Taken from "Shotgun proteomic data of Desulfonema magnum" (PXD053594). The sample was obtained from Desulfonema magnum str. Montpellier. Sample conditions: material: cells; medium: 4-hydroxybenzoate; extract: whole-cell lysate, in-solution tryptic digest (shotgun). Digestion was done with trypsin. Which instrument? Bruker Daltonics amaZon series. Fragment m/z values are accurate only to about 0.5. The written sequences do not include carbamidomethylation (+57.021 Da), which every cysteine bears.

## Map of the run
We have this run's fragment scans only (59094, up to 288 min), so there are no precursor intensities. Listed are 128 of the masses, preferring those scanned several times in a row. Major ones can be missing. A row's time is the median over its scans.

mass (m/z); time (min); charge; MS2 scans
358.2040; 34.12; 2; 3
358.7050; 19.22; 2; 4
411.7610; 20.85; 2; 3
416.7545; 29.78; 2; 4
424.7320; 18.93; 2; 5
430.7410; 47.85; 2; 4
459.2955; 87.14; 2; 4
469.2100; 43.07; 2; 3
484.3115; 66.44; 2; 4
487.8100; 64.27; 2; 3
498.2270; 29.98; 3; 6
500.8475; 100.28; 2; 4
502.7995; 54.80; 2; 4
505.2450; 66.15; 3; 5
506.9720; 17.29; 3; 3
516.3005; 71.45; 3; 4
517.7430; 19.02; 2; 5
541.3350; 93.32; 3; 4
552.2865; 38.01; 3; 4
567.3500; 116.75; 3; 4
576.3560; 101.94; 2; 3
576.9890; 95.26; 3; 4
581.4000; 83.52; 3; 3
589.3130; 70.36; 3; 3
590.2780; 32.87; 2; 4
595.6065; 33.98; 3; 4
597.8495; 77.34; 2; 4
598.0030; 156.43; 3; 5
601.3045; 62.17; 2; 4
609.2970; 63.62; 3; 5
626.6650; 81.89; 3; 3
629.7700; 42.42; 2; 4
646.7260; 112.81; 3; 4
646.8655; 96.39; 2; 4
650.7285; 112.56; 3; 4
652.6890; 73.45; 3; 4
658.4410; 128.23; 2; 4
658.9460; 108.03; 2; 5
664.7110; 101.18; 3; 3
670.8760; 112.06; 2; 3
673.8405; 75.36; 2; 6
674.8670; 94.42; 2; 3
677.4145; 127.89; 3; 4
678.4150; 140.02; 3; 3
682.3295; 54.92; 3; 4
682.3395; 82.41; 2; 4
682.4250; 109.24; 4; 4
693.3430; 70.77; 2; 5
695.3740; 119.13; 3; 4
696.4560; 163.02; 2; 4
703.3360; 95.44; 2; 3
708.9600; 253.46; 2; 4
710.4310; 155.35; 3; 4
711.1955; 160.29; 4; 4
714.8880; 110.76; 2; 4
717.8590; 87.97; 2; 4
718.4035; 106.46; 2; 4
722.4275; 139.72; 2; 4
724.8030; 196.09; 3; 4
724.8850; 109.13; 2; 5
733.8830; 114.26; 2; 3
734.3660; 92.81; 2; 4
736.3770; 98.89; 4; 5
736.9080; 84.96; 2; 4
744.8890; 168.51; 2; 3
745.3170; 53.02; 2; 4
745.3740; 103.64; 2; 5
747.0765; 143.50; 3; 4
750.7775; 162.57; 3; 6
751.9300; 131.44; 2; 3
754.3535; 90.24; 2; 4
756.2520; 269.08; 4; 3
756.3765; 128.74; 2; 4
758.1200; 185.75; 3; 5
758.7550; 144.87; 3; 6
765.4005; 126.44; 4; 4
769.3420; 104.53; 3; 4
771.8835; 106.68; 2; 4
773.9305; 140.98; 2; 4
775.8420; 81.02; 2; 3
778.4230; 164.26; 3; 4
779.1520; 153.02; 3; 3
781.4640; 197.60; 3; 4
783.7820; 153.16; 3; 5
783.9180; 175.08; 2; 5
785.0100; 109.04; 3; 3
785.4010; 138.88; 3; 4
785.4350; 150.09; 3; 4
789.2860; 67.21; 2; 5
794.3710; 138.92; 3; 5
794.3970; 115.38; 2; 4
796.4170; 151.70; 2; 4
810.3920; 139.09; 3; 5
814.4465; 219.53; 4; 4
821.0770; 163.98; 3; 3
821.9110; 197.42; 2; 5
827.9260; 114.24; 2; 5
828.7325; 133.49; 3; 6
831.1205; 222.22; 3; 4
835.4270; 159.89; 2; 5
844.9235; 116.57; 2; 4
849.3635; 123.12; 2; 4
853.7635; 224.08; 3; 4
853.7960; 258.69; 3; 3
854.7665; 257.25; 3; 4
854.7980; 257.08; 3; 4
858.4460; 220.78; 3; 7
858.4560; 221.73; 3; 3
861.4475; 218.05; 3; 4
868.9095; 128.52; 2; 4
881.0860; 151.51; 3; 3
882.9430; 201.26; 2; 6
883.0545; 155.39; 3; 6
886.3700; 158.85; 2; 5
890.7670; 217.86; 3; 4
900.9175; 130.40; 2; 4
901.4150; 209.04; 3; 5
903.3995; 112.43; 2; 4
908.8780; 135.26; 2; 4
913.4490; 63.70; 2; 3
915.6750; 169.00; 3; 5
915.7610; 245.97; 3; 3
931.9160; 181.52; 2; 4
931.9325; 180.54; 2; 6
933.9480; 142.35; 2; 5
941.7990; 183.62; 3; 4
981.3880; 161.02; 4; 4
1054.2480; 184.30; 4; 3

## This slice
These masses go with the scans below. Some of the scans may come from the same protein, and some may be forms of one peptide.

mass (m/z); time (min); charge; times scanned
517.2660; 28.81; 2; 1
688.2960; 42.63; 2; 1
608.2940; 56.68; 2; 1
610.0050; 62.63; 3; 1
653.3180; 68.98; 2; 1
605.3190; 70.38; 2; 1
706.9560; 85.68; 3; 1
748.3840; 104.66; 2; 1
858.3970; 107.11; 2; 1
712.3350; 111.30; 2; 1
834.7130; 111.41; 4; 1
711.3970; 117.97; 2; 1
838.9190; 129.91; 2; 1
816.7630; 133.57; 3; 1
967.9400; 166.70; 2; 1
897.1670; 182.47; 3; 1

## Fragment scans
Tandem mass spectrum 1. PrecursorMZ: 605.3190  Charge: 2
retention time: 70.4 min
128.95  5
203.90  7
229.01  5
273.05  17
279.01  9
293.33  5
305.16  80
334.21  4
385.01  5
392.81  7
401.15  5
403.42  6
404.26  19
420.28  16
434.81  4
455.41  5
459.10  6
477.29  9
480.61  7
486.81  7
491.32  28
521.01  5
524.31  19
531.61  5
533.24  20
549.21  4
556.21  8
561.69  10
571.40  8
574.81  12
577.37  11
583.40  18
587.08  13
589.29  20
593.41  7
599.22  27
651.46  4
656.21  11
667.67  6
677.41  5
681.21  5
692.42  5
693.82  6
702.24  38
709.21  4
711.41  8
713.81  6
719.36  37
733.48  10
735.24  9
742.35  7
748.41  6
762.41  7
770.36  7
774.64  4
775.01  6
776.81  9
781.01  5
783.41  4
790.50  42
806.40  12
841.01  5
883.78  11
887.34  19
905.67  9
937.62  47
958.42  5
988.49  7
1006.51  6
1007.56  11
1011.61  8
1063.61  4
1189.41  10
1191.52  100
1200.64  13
Annotated peaks: y3+ at 305.16 | y4+ at 404.26 | y5+ at 491.32 | y7+ at 733.48 | y8+ at 790.50 | y9+ at 937.62 | y10++ at 533.24 | b3+ at 273.05 | b4+ at 420.28 | b5+ at 477.29 | b7+ at 719.36 | b8+ at 806.40 | b10+ at 1006.51 | b11+ at 1063.61 | y10-H2O++ at 524.31 | b6-NH3+ at 589.29 | b7-NH3+ at 702.24 | b10-H2O+ at 988.49
Proposed sequence: SGQFGELSVTGK
Probability correct: 99%

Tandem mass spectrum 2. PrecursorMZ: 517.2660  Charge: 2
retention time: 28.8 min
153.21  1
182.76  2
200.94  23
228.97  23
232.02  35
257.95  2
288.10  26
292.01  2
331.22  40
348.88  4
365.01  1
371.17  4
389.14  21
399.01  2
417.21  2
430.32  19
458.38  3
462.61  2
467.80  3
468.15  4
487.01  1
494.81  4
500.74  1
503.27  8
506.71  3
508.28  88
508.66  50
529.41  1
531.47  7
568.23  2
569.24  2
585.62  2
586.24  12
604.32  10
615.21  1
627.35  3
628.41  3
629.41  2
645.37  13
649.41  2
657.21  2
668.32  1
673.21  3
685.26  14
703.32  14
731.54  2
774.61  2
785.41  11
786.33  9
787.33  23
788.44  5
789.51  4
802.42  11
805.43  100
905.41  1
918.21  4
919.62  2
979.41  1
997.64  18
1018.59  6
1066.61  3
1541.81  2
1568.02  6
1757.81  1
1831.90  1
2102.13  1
Annotated peaks: y2+ at 232.02 | y3+ at 331.22 | y4+ at 430.32 | y5+ at 531.47 | y6+ at 645.37 | y7+ at 805.43 | y8++ at 467.80 | b2+ at 228.97 | b3+ at 389.14 | b4+ at 503.27 | b5+ at 604.32 | b6+ at 703.32 | b7+ at 802.42 | y6-H2O+ at 627.35 | y7-H2O+ at 787.33 | b3-H2O+ at 371.17 | b5-H2O+ at 586.24 | b6-H2O+ at 685.26 | b7-NH3+ at 785.41 | prec-H2O++ at 508.28
Proposed sequence: VECNTVVGR
Probability correct: 99%

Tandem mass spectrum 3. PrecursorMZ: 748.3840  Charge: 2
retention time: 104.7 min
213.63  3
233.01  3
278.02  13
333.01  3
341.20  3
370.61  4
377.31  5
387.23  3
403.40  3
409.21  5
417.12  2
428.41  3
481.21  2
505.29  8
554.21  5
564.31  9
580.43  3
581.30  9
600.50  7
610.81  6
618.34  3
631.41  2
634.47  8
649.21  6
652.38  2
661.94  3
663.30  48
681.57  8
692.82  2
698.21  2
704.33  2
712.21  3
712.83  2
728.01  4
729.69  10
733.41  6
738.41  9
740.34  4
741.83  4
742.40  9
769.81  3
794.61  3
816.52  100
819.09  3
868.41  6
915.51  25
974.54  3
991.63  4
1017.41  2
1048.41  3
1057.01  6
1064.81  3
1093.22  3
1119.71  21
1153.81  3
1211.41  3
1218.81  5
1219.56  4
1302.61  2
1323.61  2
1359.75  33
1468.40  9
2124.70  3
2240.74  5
Annotated peaks: y4+ at 505.29 | y5+ at 618.34 | y7+ at 816.52 | y8+ at 915.51 | y10+ at 1119.71 | y11+ at 1218.81 | b2+ at 278.02 | b3+ at 377.31 | b5+ at 581.30 | b9+ at 991.63 | y3-NH3+ at 387.23 | y5-H2O+ at 600.50 | b4-NH3+ at 417.12 | b5-NH3+ at 564.31 | b6-NH3+ at 663.30 | b9-NH3+ at 974.54 | a6+ at 652.38
Proposed sequence: YNVGFVPTITEQK
Probability correct: 99%

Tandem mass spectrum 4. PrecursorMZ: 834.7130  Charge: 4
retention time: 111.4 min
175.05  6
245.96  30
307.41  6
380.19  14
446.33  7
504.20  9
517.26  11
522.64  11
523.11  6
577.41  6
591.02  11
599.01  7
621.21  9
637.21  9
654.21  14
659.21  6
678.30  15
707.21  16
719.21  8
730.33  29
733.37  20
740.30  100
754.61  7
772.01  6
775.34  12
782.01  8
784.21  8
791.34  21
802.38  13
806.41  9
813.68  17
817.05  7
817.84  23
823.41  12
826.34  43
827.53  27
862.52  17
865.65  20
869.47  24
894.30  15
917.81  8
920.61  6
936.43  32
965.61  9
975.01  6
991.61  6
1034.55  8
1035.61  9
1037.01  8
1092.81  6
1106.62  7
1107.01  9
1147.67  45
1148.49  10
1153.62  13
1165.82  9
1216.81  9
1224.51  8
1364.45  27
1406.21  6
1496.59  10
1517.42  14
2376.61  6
Annotated peaks: y12+ at 1153.62 | y12++ at 577.41 | y15++ at 719.21 | y16++ at 775.34 | y17++ at 826.34 | y20++ at 975.01 | b6+ at 659.21 | b14++ at 730.33 | b17++ at 894.30 | b30++ at 1517.42 | y17-H2O++ at 817.05 | b5-H2O+ at 504.20 | b20-H2O++ at 1034.55 | a3+ or y2+ at 245.96
Proposed sequence: TDGTFHLTSKDIAANLTLDAPNLAAGLTPLGVK
Probability correct: 90%

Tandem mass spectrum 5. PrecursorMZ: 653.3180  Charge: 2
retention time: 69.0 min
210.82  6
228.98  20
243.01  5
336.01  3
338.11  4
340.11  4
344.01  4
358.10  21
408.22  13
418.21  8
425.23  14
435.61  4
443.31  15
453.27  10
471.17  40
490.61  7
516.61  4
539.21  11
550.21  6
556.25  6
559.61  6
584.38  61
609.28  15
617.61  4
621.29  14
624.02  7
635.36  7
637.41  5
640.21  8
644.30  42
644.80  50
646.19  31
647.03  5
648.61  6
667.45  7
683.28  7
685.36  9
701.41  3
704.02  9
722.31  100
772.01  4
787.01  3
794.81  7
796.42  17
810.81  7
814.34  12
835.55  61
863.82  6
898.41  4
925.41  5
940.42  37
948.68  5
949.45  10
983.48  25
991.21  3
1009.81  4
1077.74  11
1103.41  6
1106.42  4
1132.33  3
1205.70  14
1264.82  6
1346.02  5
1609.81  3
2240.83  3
Annotated peaks: y5+ at 621.29 | y6+ at 722.31 | y7+ at 835.55 | y7++ at 418.21 | y8+ at 948.68 | y9+ at 1077.74 | y9++ at 539.21 | b2+ at 228.98 | b3+ at 358.10 | b4+ at 471.17 | b5+ at 584.38 | b6+ at 685.36 | b7+ at 814.34 | b3-H2O+ at 340.11 | b4-H2O+ at 453.27 | b6-H2O+ at 667.45 | b7-H2O+ at 796.42 | b8-NH3+ at 898.41 | a4+ at 443.31 | a5+ at 556.25 | prec-H2O++ at 644.30
Proposed sequence: IDEIITETEDK
Probability correct: 99%

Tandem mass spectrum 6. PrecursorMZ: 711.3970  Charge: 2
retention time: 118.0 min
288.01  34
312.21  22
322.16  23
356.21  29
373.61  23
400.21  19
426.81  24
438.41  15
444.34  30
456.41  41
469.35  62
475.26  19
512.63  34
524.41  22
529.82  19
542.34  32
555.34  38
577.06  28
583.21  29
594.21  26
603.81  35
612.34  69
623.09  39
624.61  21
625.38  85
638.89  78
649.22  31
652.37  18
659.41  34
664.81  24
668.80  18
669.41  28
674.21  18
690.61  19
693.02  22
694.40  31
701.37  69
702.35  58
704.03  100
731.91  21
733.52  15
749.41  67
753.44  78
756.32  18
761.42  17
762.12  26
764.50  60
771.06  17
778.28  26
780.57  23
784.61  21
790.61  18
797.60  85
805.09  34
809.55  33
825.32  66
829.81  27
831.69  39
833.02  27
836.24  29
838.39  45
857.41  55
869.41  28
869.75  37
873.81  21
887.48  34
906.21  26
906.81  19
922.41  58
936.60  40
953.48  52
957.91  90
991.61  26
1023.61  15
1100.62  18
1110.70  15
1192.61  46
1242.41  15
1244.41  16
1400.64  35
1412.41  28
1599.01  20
Annotated peaks: y2+ at 322.16 | y3+ at 469.35 | y5+ at 625.38 | y6+ at 753.44 | y7++ at 426.81 | y9+ at 1023.61 | y9++ at 512.63 | y10+ at 1110.70 | y11++ at 612.34 | b3+ at 312.21 | b5+ at 456.41 | b7+ at 669.41 | b8+ at 797.60 | b10+ at 953.48 | b11+ at 1100.62 | b5-H2O+ at 438.41 | b7-NH3+ at 652.37 | b8-NH3+ at 780.57
Proposed sequence: VVISGNVQGVFFR
Probability correct: 99%

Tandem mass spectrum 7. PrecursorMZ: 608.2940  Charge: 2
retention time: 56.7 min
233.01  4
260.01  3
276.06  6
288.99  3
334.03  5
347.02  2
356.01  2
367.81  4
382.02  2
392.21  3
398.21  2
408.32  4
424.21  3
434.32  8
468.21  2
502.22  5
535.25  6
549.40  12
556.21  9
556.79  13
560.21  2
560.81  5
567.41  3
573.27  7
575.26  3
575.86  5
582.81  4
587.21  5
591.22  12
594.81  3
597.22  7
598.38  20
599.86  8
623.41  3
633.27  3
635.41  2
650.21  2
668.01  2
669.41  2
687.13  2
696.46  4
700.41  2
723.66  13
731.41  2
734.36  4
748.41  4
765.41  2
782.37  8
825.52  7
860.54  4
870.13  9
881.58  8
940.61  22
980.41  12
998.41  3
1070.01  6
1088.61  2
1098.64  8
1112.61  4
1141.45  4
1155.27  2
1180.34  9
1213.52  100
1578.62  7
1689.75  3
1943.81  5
Annotated peaks: y4+ at 434.32 | y5+ at 549.40 | y6+ at 696.46 | y7+ at 825.52 | y8+ at 940.61 | b6+ at 782.37 | b4-H2O+ at 502.22 | b6-NH3+ at 765.41
Proposed sequence: FKDEFDSSLK
Probability correct: 99%

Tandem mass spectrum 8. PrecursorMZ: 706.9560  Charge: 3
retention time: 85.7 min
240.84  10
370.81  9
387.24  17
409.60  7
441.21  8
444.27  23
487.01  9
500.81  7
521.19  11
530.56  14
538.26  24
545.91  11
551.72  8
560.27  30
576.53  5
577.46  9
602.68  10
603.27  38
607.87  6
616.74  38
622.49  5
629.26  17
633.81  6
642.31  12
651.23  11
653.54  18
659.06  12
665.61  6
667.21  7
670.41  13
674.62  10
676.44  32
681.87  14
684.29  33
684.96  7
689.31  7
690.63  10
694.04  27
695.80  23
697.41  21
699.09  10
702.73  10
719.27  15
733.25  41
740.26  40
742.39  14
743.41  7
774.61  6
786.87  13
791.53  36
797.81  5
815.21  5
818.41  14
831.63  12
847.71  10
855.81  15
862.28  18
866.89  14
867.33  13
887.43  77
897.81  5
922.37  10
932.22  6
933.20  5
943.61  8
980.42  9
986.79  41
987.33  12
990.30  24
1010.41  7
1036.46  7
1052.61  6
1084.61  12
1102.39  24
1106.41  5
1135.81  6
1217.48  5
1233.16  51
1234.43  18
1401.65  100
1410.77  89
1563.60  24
Annotated peaks: y4+ at 538.26 | y6+ at 740.26 | y6++ at 370.81 | y7+ at 887.43 | y7++ at 444.27 | y8++ at 500.81 | y10++ at 629.26 | y11++ at 694.04 | y13++ at 786.87 | y14++ at 866.89 | b3+ at 387.24 | b6+ at 733.25 | b7+ at 862.28 | b8+ at 990.30 | b9++ at 560.27 | b10++ at 616.74 | b11++ at 690.63 | b13++ at 791.53 | b14++ at 855.81 | b16++ at 986.79 | y4-NH3+ at 521.19 | y11-H2O++ at 684.96 | y15-H2O++ at 922.37 | b10-H2O++ at 607.87 | b13-H2O+ at 1563.60
Proposed sequence: CPECGEEKEIFSDEFDK
Probability correct: 99%

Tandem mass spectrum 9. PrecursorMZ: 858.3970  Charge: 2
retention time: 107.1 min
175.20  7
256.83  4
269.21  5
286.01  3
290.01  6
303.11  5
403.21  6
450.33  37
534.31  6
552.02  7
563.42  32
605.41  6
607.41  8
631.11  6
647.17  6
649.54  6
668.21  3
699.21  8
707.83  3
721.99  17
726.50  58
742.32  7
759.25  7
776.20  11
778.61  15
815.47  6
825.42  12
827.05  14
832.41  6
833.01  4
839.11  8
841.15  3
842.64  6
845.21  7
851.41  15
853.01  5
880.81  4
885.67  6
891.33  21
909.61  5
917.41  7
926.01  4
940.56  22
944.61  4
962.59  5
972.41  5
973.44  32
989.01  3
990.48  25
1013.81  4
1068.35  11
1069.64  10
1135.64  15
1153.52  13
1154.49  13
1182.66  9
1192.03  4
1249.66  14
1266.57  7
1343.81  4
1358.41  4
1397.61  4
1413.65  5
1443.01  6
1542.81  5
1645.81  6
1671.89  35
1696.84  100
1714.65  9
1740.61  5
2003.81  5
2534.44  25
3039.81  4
Annotated peaks: y1+ at 175.20 | y2+ at 303.11 | y3+ at 450.33 | y4+ at 563.42 | y5+ at 726.50 | y6+ at 825.42 | y7+ at 940.56 | y9+ at 1182.66 | y11++ at 721.99 | b3+ at 403.21 | b4+ at 534.31 | b6+ at 776.20 | b7+ at 891.33 | b8+ at 990.48 | b9+ at 1153.52 | b10+ at 1266.57 | b11+ at 1413.65 | b6-NH3+ at 759.25 | b8-H2O+ at 972.41 | b8-NH3+ at 973.44 | b9-H2O+ at 1135.64 | b10-NH3+ at 1249.66 | a8+ at 962.59
Proposed sequence: ICEMNQDVYIFQR
Probability correct: 99%

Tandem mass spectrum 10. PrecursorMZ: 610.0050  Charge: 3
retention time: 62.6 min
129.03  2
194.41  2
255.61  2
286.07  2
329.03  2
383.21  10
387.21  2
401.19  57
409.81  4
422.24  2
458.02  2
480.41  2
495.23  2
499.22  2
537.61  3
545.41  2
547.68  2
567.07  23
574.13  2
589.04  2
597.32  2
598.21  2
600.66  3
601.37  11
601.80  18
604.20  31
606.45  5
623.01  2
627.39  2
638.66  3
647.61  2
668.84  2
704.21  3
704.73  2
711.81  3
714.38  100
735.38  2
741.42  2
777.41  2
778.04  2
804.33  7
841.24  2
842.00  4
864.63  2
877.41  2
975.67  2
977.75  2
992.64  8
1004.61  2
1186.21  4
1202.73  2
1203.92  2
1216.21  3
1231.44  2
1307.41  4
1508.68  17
Annotated peaks: y5+ at 606.45 | y8+ at 992.64 | y10+ at 1202.73 | y10++ at 601.80 | y12++ at 714.38 | y14+++ at 567.07 | b3+ at 401.19 | b11++ at 647.61 | b12++ at 704.21 | b13++ at 777.41 | y8-NH3+ at 975.67 | b3-H2O+ at 383.21 | b7-H2O++ at 409.81 | prec-H2O+++ at 604.20
Proposed sequence: ERDPKPIQEEALFQK
Probability correct: 99%

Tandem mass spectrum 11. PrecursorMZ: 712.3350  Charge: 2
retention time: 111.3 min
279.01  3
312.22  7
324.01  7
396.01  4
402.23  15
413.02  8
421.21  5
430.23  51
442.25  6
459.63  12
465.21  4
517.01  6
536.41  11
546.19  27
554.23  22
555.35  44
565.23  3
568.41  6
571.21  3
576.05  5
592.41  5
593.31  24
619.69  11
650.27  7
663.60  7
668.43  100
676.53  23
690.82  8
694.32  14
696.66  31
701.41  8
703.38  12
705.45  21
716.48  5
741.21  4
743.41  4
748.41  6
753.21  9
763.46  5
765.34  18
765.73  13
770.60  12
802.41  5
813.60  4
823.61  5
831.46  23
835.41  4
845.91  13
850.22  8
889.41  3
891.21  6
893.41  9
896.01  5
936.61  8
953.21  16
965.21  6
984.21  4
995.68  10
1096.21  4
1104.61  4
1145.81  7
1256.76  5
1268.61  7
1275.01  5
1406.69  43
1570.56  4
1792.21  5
Annotated peaks: y2+ at 312.22 | y4+ at 546.19 | y6+ at 716.48 | y7+ at 831.46 | b4+ at 430.23 | b5+ at 593.31 | b7+ at 765.34 | y3-NH3+ at 442.25 | b7-NH3+ at 748.41 | a4+ at 402.23 | a5+ at 565.23 | prec-H2O++ at 703.38
Proposed sequence: [Gln->pyro-Glu]-QGNFYDGLSFHR
Probability correct: 99%

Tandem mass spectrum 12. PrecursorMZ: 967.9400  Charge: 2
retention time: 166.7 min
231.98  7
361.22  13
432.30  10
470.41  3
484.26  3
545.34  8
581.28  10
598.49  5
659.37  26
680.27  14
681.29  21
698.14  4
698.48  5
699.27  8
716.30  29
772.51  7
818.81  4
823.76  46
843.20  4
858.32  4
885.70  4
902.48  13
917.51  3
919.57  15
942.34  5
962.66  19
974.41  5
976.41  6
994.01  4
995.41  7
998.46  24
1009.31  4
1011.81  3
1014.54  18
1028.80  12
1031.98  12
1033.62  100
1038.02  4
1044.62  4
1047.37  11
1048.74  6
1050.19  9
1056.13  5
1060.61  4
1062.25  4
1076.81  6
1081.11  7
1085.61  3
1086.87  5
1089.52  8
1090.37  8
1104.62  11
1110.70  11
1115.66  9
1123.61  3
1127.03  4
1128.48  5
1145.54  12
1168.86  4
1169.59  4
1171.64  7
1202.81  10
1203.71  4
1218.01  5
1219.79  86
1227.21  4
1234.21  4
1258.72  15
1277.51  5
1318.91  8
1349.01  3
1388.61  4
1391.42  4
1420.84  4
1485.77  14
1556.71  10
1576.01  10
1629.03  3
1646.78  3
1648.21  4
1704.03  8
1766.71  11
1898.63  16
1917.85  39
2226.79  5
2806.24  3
Annotated peaks: y3+ at 361.22 | y4+ at 432.30 | y5+ at 545.34 | y6+ at 659.37 | y7+ at 772.51 | y8+ at 919.57 | y9+ at 1033.62 | y10+ at 1219.79 | y11+ at 1318.91 | y14++ at 823.76 | b6+ at 716.30 | b7+ at 902.48 | b14+ at 1704.03 | b6-H2O+ at 698.48 | b8-H2O+ at 998.46 | b9-H2O+ at 1145.54 | b10-H2O+ at 1258.72 | b12-H2O+ at 1485.77 | b13-H2O+ at 1556.71
Proposed sequence: ECPETVWNFINLAEGR
Probability correct: 99%

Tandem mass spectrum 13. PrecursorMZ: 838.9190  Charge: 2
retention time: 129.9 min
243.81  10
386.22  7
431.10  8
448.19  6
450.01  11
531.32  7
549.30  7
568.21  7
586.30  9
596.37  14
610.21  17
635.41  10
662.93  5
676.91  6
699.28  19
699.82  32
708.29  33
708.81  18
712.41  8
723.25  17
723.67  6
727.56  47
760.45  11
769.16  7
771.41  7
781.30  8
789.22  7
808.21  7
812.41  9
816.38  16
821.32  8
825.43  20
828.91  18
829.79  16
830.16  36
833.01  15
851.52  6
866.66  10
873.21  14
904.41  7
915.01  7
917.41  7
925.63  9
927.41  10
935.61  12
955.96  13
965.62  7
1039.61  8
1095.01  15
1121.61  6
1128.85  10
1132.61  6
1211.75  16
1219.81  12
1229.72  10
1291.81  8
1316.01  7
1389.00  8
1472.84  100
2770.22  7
Annotated peaks: y3+ at 448.19 | y4+ at 549.30 | y6+ at 825.43 | y10+ at 1291.81 | b4+ at 386.22 | b6+ at 586.30 | b7+ at 723.25 | b10+ at 1128.85 | b11+ at 1229.72 | b12++ at 708.29 | b13+ at 1472.84 | y4-H2O+ at 531.32 | b6-H2O+ at 568.21 | b11-H2O+ at 1211.75 | b12-H2O++ or b12-NH3++ at 699.82 | prec-H2O++ at 830.16
Proposed sequence: KAADSIHEYLTWGW
Probability correct: 98%

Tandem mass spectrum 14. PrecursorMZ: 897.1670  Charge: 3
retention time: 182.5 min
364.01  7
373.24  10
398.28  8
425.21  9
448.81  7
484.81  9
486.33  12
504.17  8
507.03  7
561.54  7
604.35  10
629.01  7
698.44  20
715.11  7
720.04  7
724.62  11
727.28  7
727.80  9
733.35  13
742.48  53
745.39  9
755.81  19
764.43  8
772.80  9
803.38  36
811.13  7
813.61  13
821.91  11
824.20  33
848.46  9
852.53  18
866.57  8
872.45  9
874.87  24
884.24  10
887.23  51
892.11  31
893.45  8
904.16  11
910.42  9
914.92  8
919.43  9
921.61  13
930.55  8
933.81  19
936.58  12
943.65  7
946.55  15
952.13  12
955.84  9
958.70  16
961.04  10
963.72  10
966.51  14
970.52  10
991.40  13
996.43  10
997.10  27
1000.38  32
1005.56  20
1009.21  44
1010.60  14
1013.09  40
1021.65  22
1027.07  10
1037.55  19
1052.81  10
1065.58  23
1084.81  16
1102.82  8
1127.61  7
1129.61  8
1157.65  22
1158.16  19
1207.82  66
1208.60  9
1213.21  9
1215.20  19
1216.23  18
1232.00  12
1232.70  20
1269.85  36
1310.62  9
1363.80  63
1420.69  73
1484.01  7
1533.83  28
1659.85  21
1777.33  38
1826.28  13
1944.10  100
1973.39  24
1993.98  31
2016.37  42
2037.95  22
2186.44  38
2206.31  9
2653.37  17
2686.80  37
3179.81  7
Annotated peaks: y3+ at 373.24 | y4+ at 486.33 | y6+ at 698.44 | y7+ at 813.61 | y11++ at 604.35 | y12+ at 1363.80 | y13+ at 1420.69 | y14+ at 1533.83 | y15++ at 803.38 | y16++ at 852.53 | y19+ at 2016.37 | y20++ at 1065.58 | y21+ at 2186.44 | y22++ at 1157.65 | y23++ at 1215.20 | y24+++ at 848.46 | b4+ at 504.17 | b5+ at 561.54 | b7+ at 745.39 | b12+ at 1269.85 | b19++ at 996.43 | b21++ at 1102.82 | y7-H2O++ at 398.28 | y8-H2O+ at 866.57 | y21-H2O++ at 1084.81 | b7-H2O+ at 727.28 | a9+ at 958.70 | b14-H2O++ or b14-NH3++ at 733.35 | y11+ or b23++ at 1207.82
Proposed sequence: FLDQGLAQLVALGRPLIADPDLPEK
Probability correct: 99%

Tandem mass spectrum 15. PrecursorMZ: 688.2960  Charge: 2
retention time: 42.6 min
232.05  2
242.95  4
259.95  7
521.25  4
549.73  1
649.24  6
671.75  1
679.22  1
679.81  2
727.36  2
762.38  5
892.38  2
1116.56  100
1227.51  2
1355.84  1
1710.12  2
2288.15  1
Annotated peaks: y4+ at 521.25 | y5+ at 649.24 | y6+ at 762.38 | y9+ at 1116.56 | b2+ at 259.95 | b6+ at 727.36 | b2-NH3+ at 242.95
Proposed sequence: VCPQEIQCEGR
Probability correct: 99%

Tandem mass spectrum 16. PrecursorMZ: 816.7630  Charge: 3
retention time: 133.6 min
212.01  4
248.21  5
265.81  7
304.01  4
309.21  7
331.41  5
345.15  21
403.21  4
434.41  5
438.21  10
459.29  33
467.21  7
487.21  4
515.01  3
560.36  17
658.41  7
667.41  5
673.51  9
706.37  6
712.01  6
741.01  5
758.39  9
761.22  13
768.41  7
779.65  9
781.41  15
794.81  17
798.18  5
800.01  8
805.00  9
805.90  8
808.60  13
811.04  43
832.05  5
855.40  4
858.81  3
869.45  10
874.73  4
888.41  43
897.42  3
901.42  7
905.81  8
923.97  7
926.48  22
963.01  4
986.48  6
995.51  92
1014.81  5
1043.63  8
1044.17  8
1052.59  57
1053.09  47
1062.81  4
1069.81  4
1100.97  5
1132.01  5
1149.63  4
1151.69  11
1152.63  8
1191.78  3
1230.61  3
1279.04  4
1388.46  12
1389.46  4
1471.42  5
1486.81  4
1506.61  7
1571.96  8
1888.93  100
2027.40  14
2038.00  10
Annotated peaks: y2+ at 248.21 | y3+ at 345.15 | y4+ at 459.29 | y5+ at 560.36 | y8++ at 467.21 | b14++ at 758.39 | b15++ at 832.05 | b16++ at 888.41 | b17+ at 1888.93 | b18++ at 995.51 | b19++ at 1052.59 | b20++ at 1100.97 | b18-H2O++ at 986.48 | b19-H2O++ at 1043.63 | y6+ or y12++ at 673.51 | b21++ or y20-H2O++ at 1151.69 | prec-H2O+++ at 811.04
Proposed sequence: GAEIHHAEEEGIELFLLTNPTK
Probability correct: 90%

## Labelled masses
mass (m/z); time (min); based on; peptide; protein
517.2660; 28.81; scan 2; VECNTVVGR; Glutamate synthase (NADPH), homotetrameric (A0A975BU42)
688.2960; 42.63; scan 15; VCPQEIQCEGR; Glutamate synthase (NADPH), homotetrameric (A0A975BU42)
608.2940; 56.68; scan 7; FKDEFDSSLK; Peptidyl-prolyl cis-trans isomerase (A0A975GS71)
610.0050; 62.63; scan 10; ERDPKPIQEEALFQK; Pterin-binding domain-containing protein (A0A975BHW6)
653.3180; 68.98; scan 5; IDEIITETEDK; pyrK1
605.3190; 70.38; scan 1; SGQFGELSVTGK; pyrK1
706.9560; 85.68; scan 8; CPECGEEKEIFSDEFDK; Phosphohydrolase (A0A975BWB5)
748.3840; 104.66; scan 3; YNVGFVPTITEQK; pyrK1
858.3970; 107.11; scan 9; ICEMNQDVYIFQR; Phospholipase domain-containing protein (A0A975GLT6)
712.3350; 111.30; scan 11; [Gln->pyro-Glu]-QGNFYDGLSFHR; Peptidyl-prolyl cis-trans isomerase (A0A975GS71)
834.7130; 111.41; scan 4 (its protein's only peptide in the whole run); TDGTFHLTSKDIAANLTLDAPNLAAGLTPLGVK; Translocation and assembly module TamB domain-containing protein (A0A975BIC8) (rests on one peptide)
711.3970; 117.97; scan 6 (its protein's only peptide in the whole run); VVISGNVQGVFFR; acyP (rests on one peptide)
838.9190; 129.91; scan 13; KAADSIHEYLTWGW; Glutamate synthase (NADPH), homotetrameric (A0A975BU42)
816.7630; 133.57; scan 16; GAEIHHAEEEGIELFLLTNPTK; Glutamate synthase (NADPH), homotetrameric (A0A975BU42)
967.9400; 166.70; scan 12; ECPETVWNFINLAEGR; Peptidyl-prolyl cis-trans isomerase (A0A975GS71)
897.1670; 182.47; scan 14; FLDQGLAQLVALGRPLIADPDLPEK; NADH:flavin oxidoreductase family protein (A0A975GN75)

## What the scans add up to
- Scans 1, 3 and 5: 3 peptides of Dihydroorotate dehydrogenase B (NAD(+)), electron transfer subunit (pyrK1, A0A975GSU8). These scans cover residues 12-22, 44-55 and 189-201 of its 281 residues.
- Scans 2, 13, 15 and 16: 4 peptides of Glutamate synthase (NADPH), homotetrameric (dnm_073720, A0A975BU42). These scans cover residues 97-107, 213-221, 328-349 and 457-470 of its 470 residues.
- Scans 7, 11 and 12: 3 peptides of Peptidyl-prolyl cis-trans isomerase (dnm_077980, A0A975GS71). These scans cover residues 34-49, 55-66 and 90-99 of its 174 residues.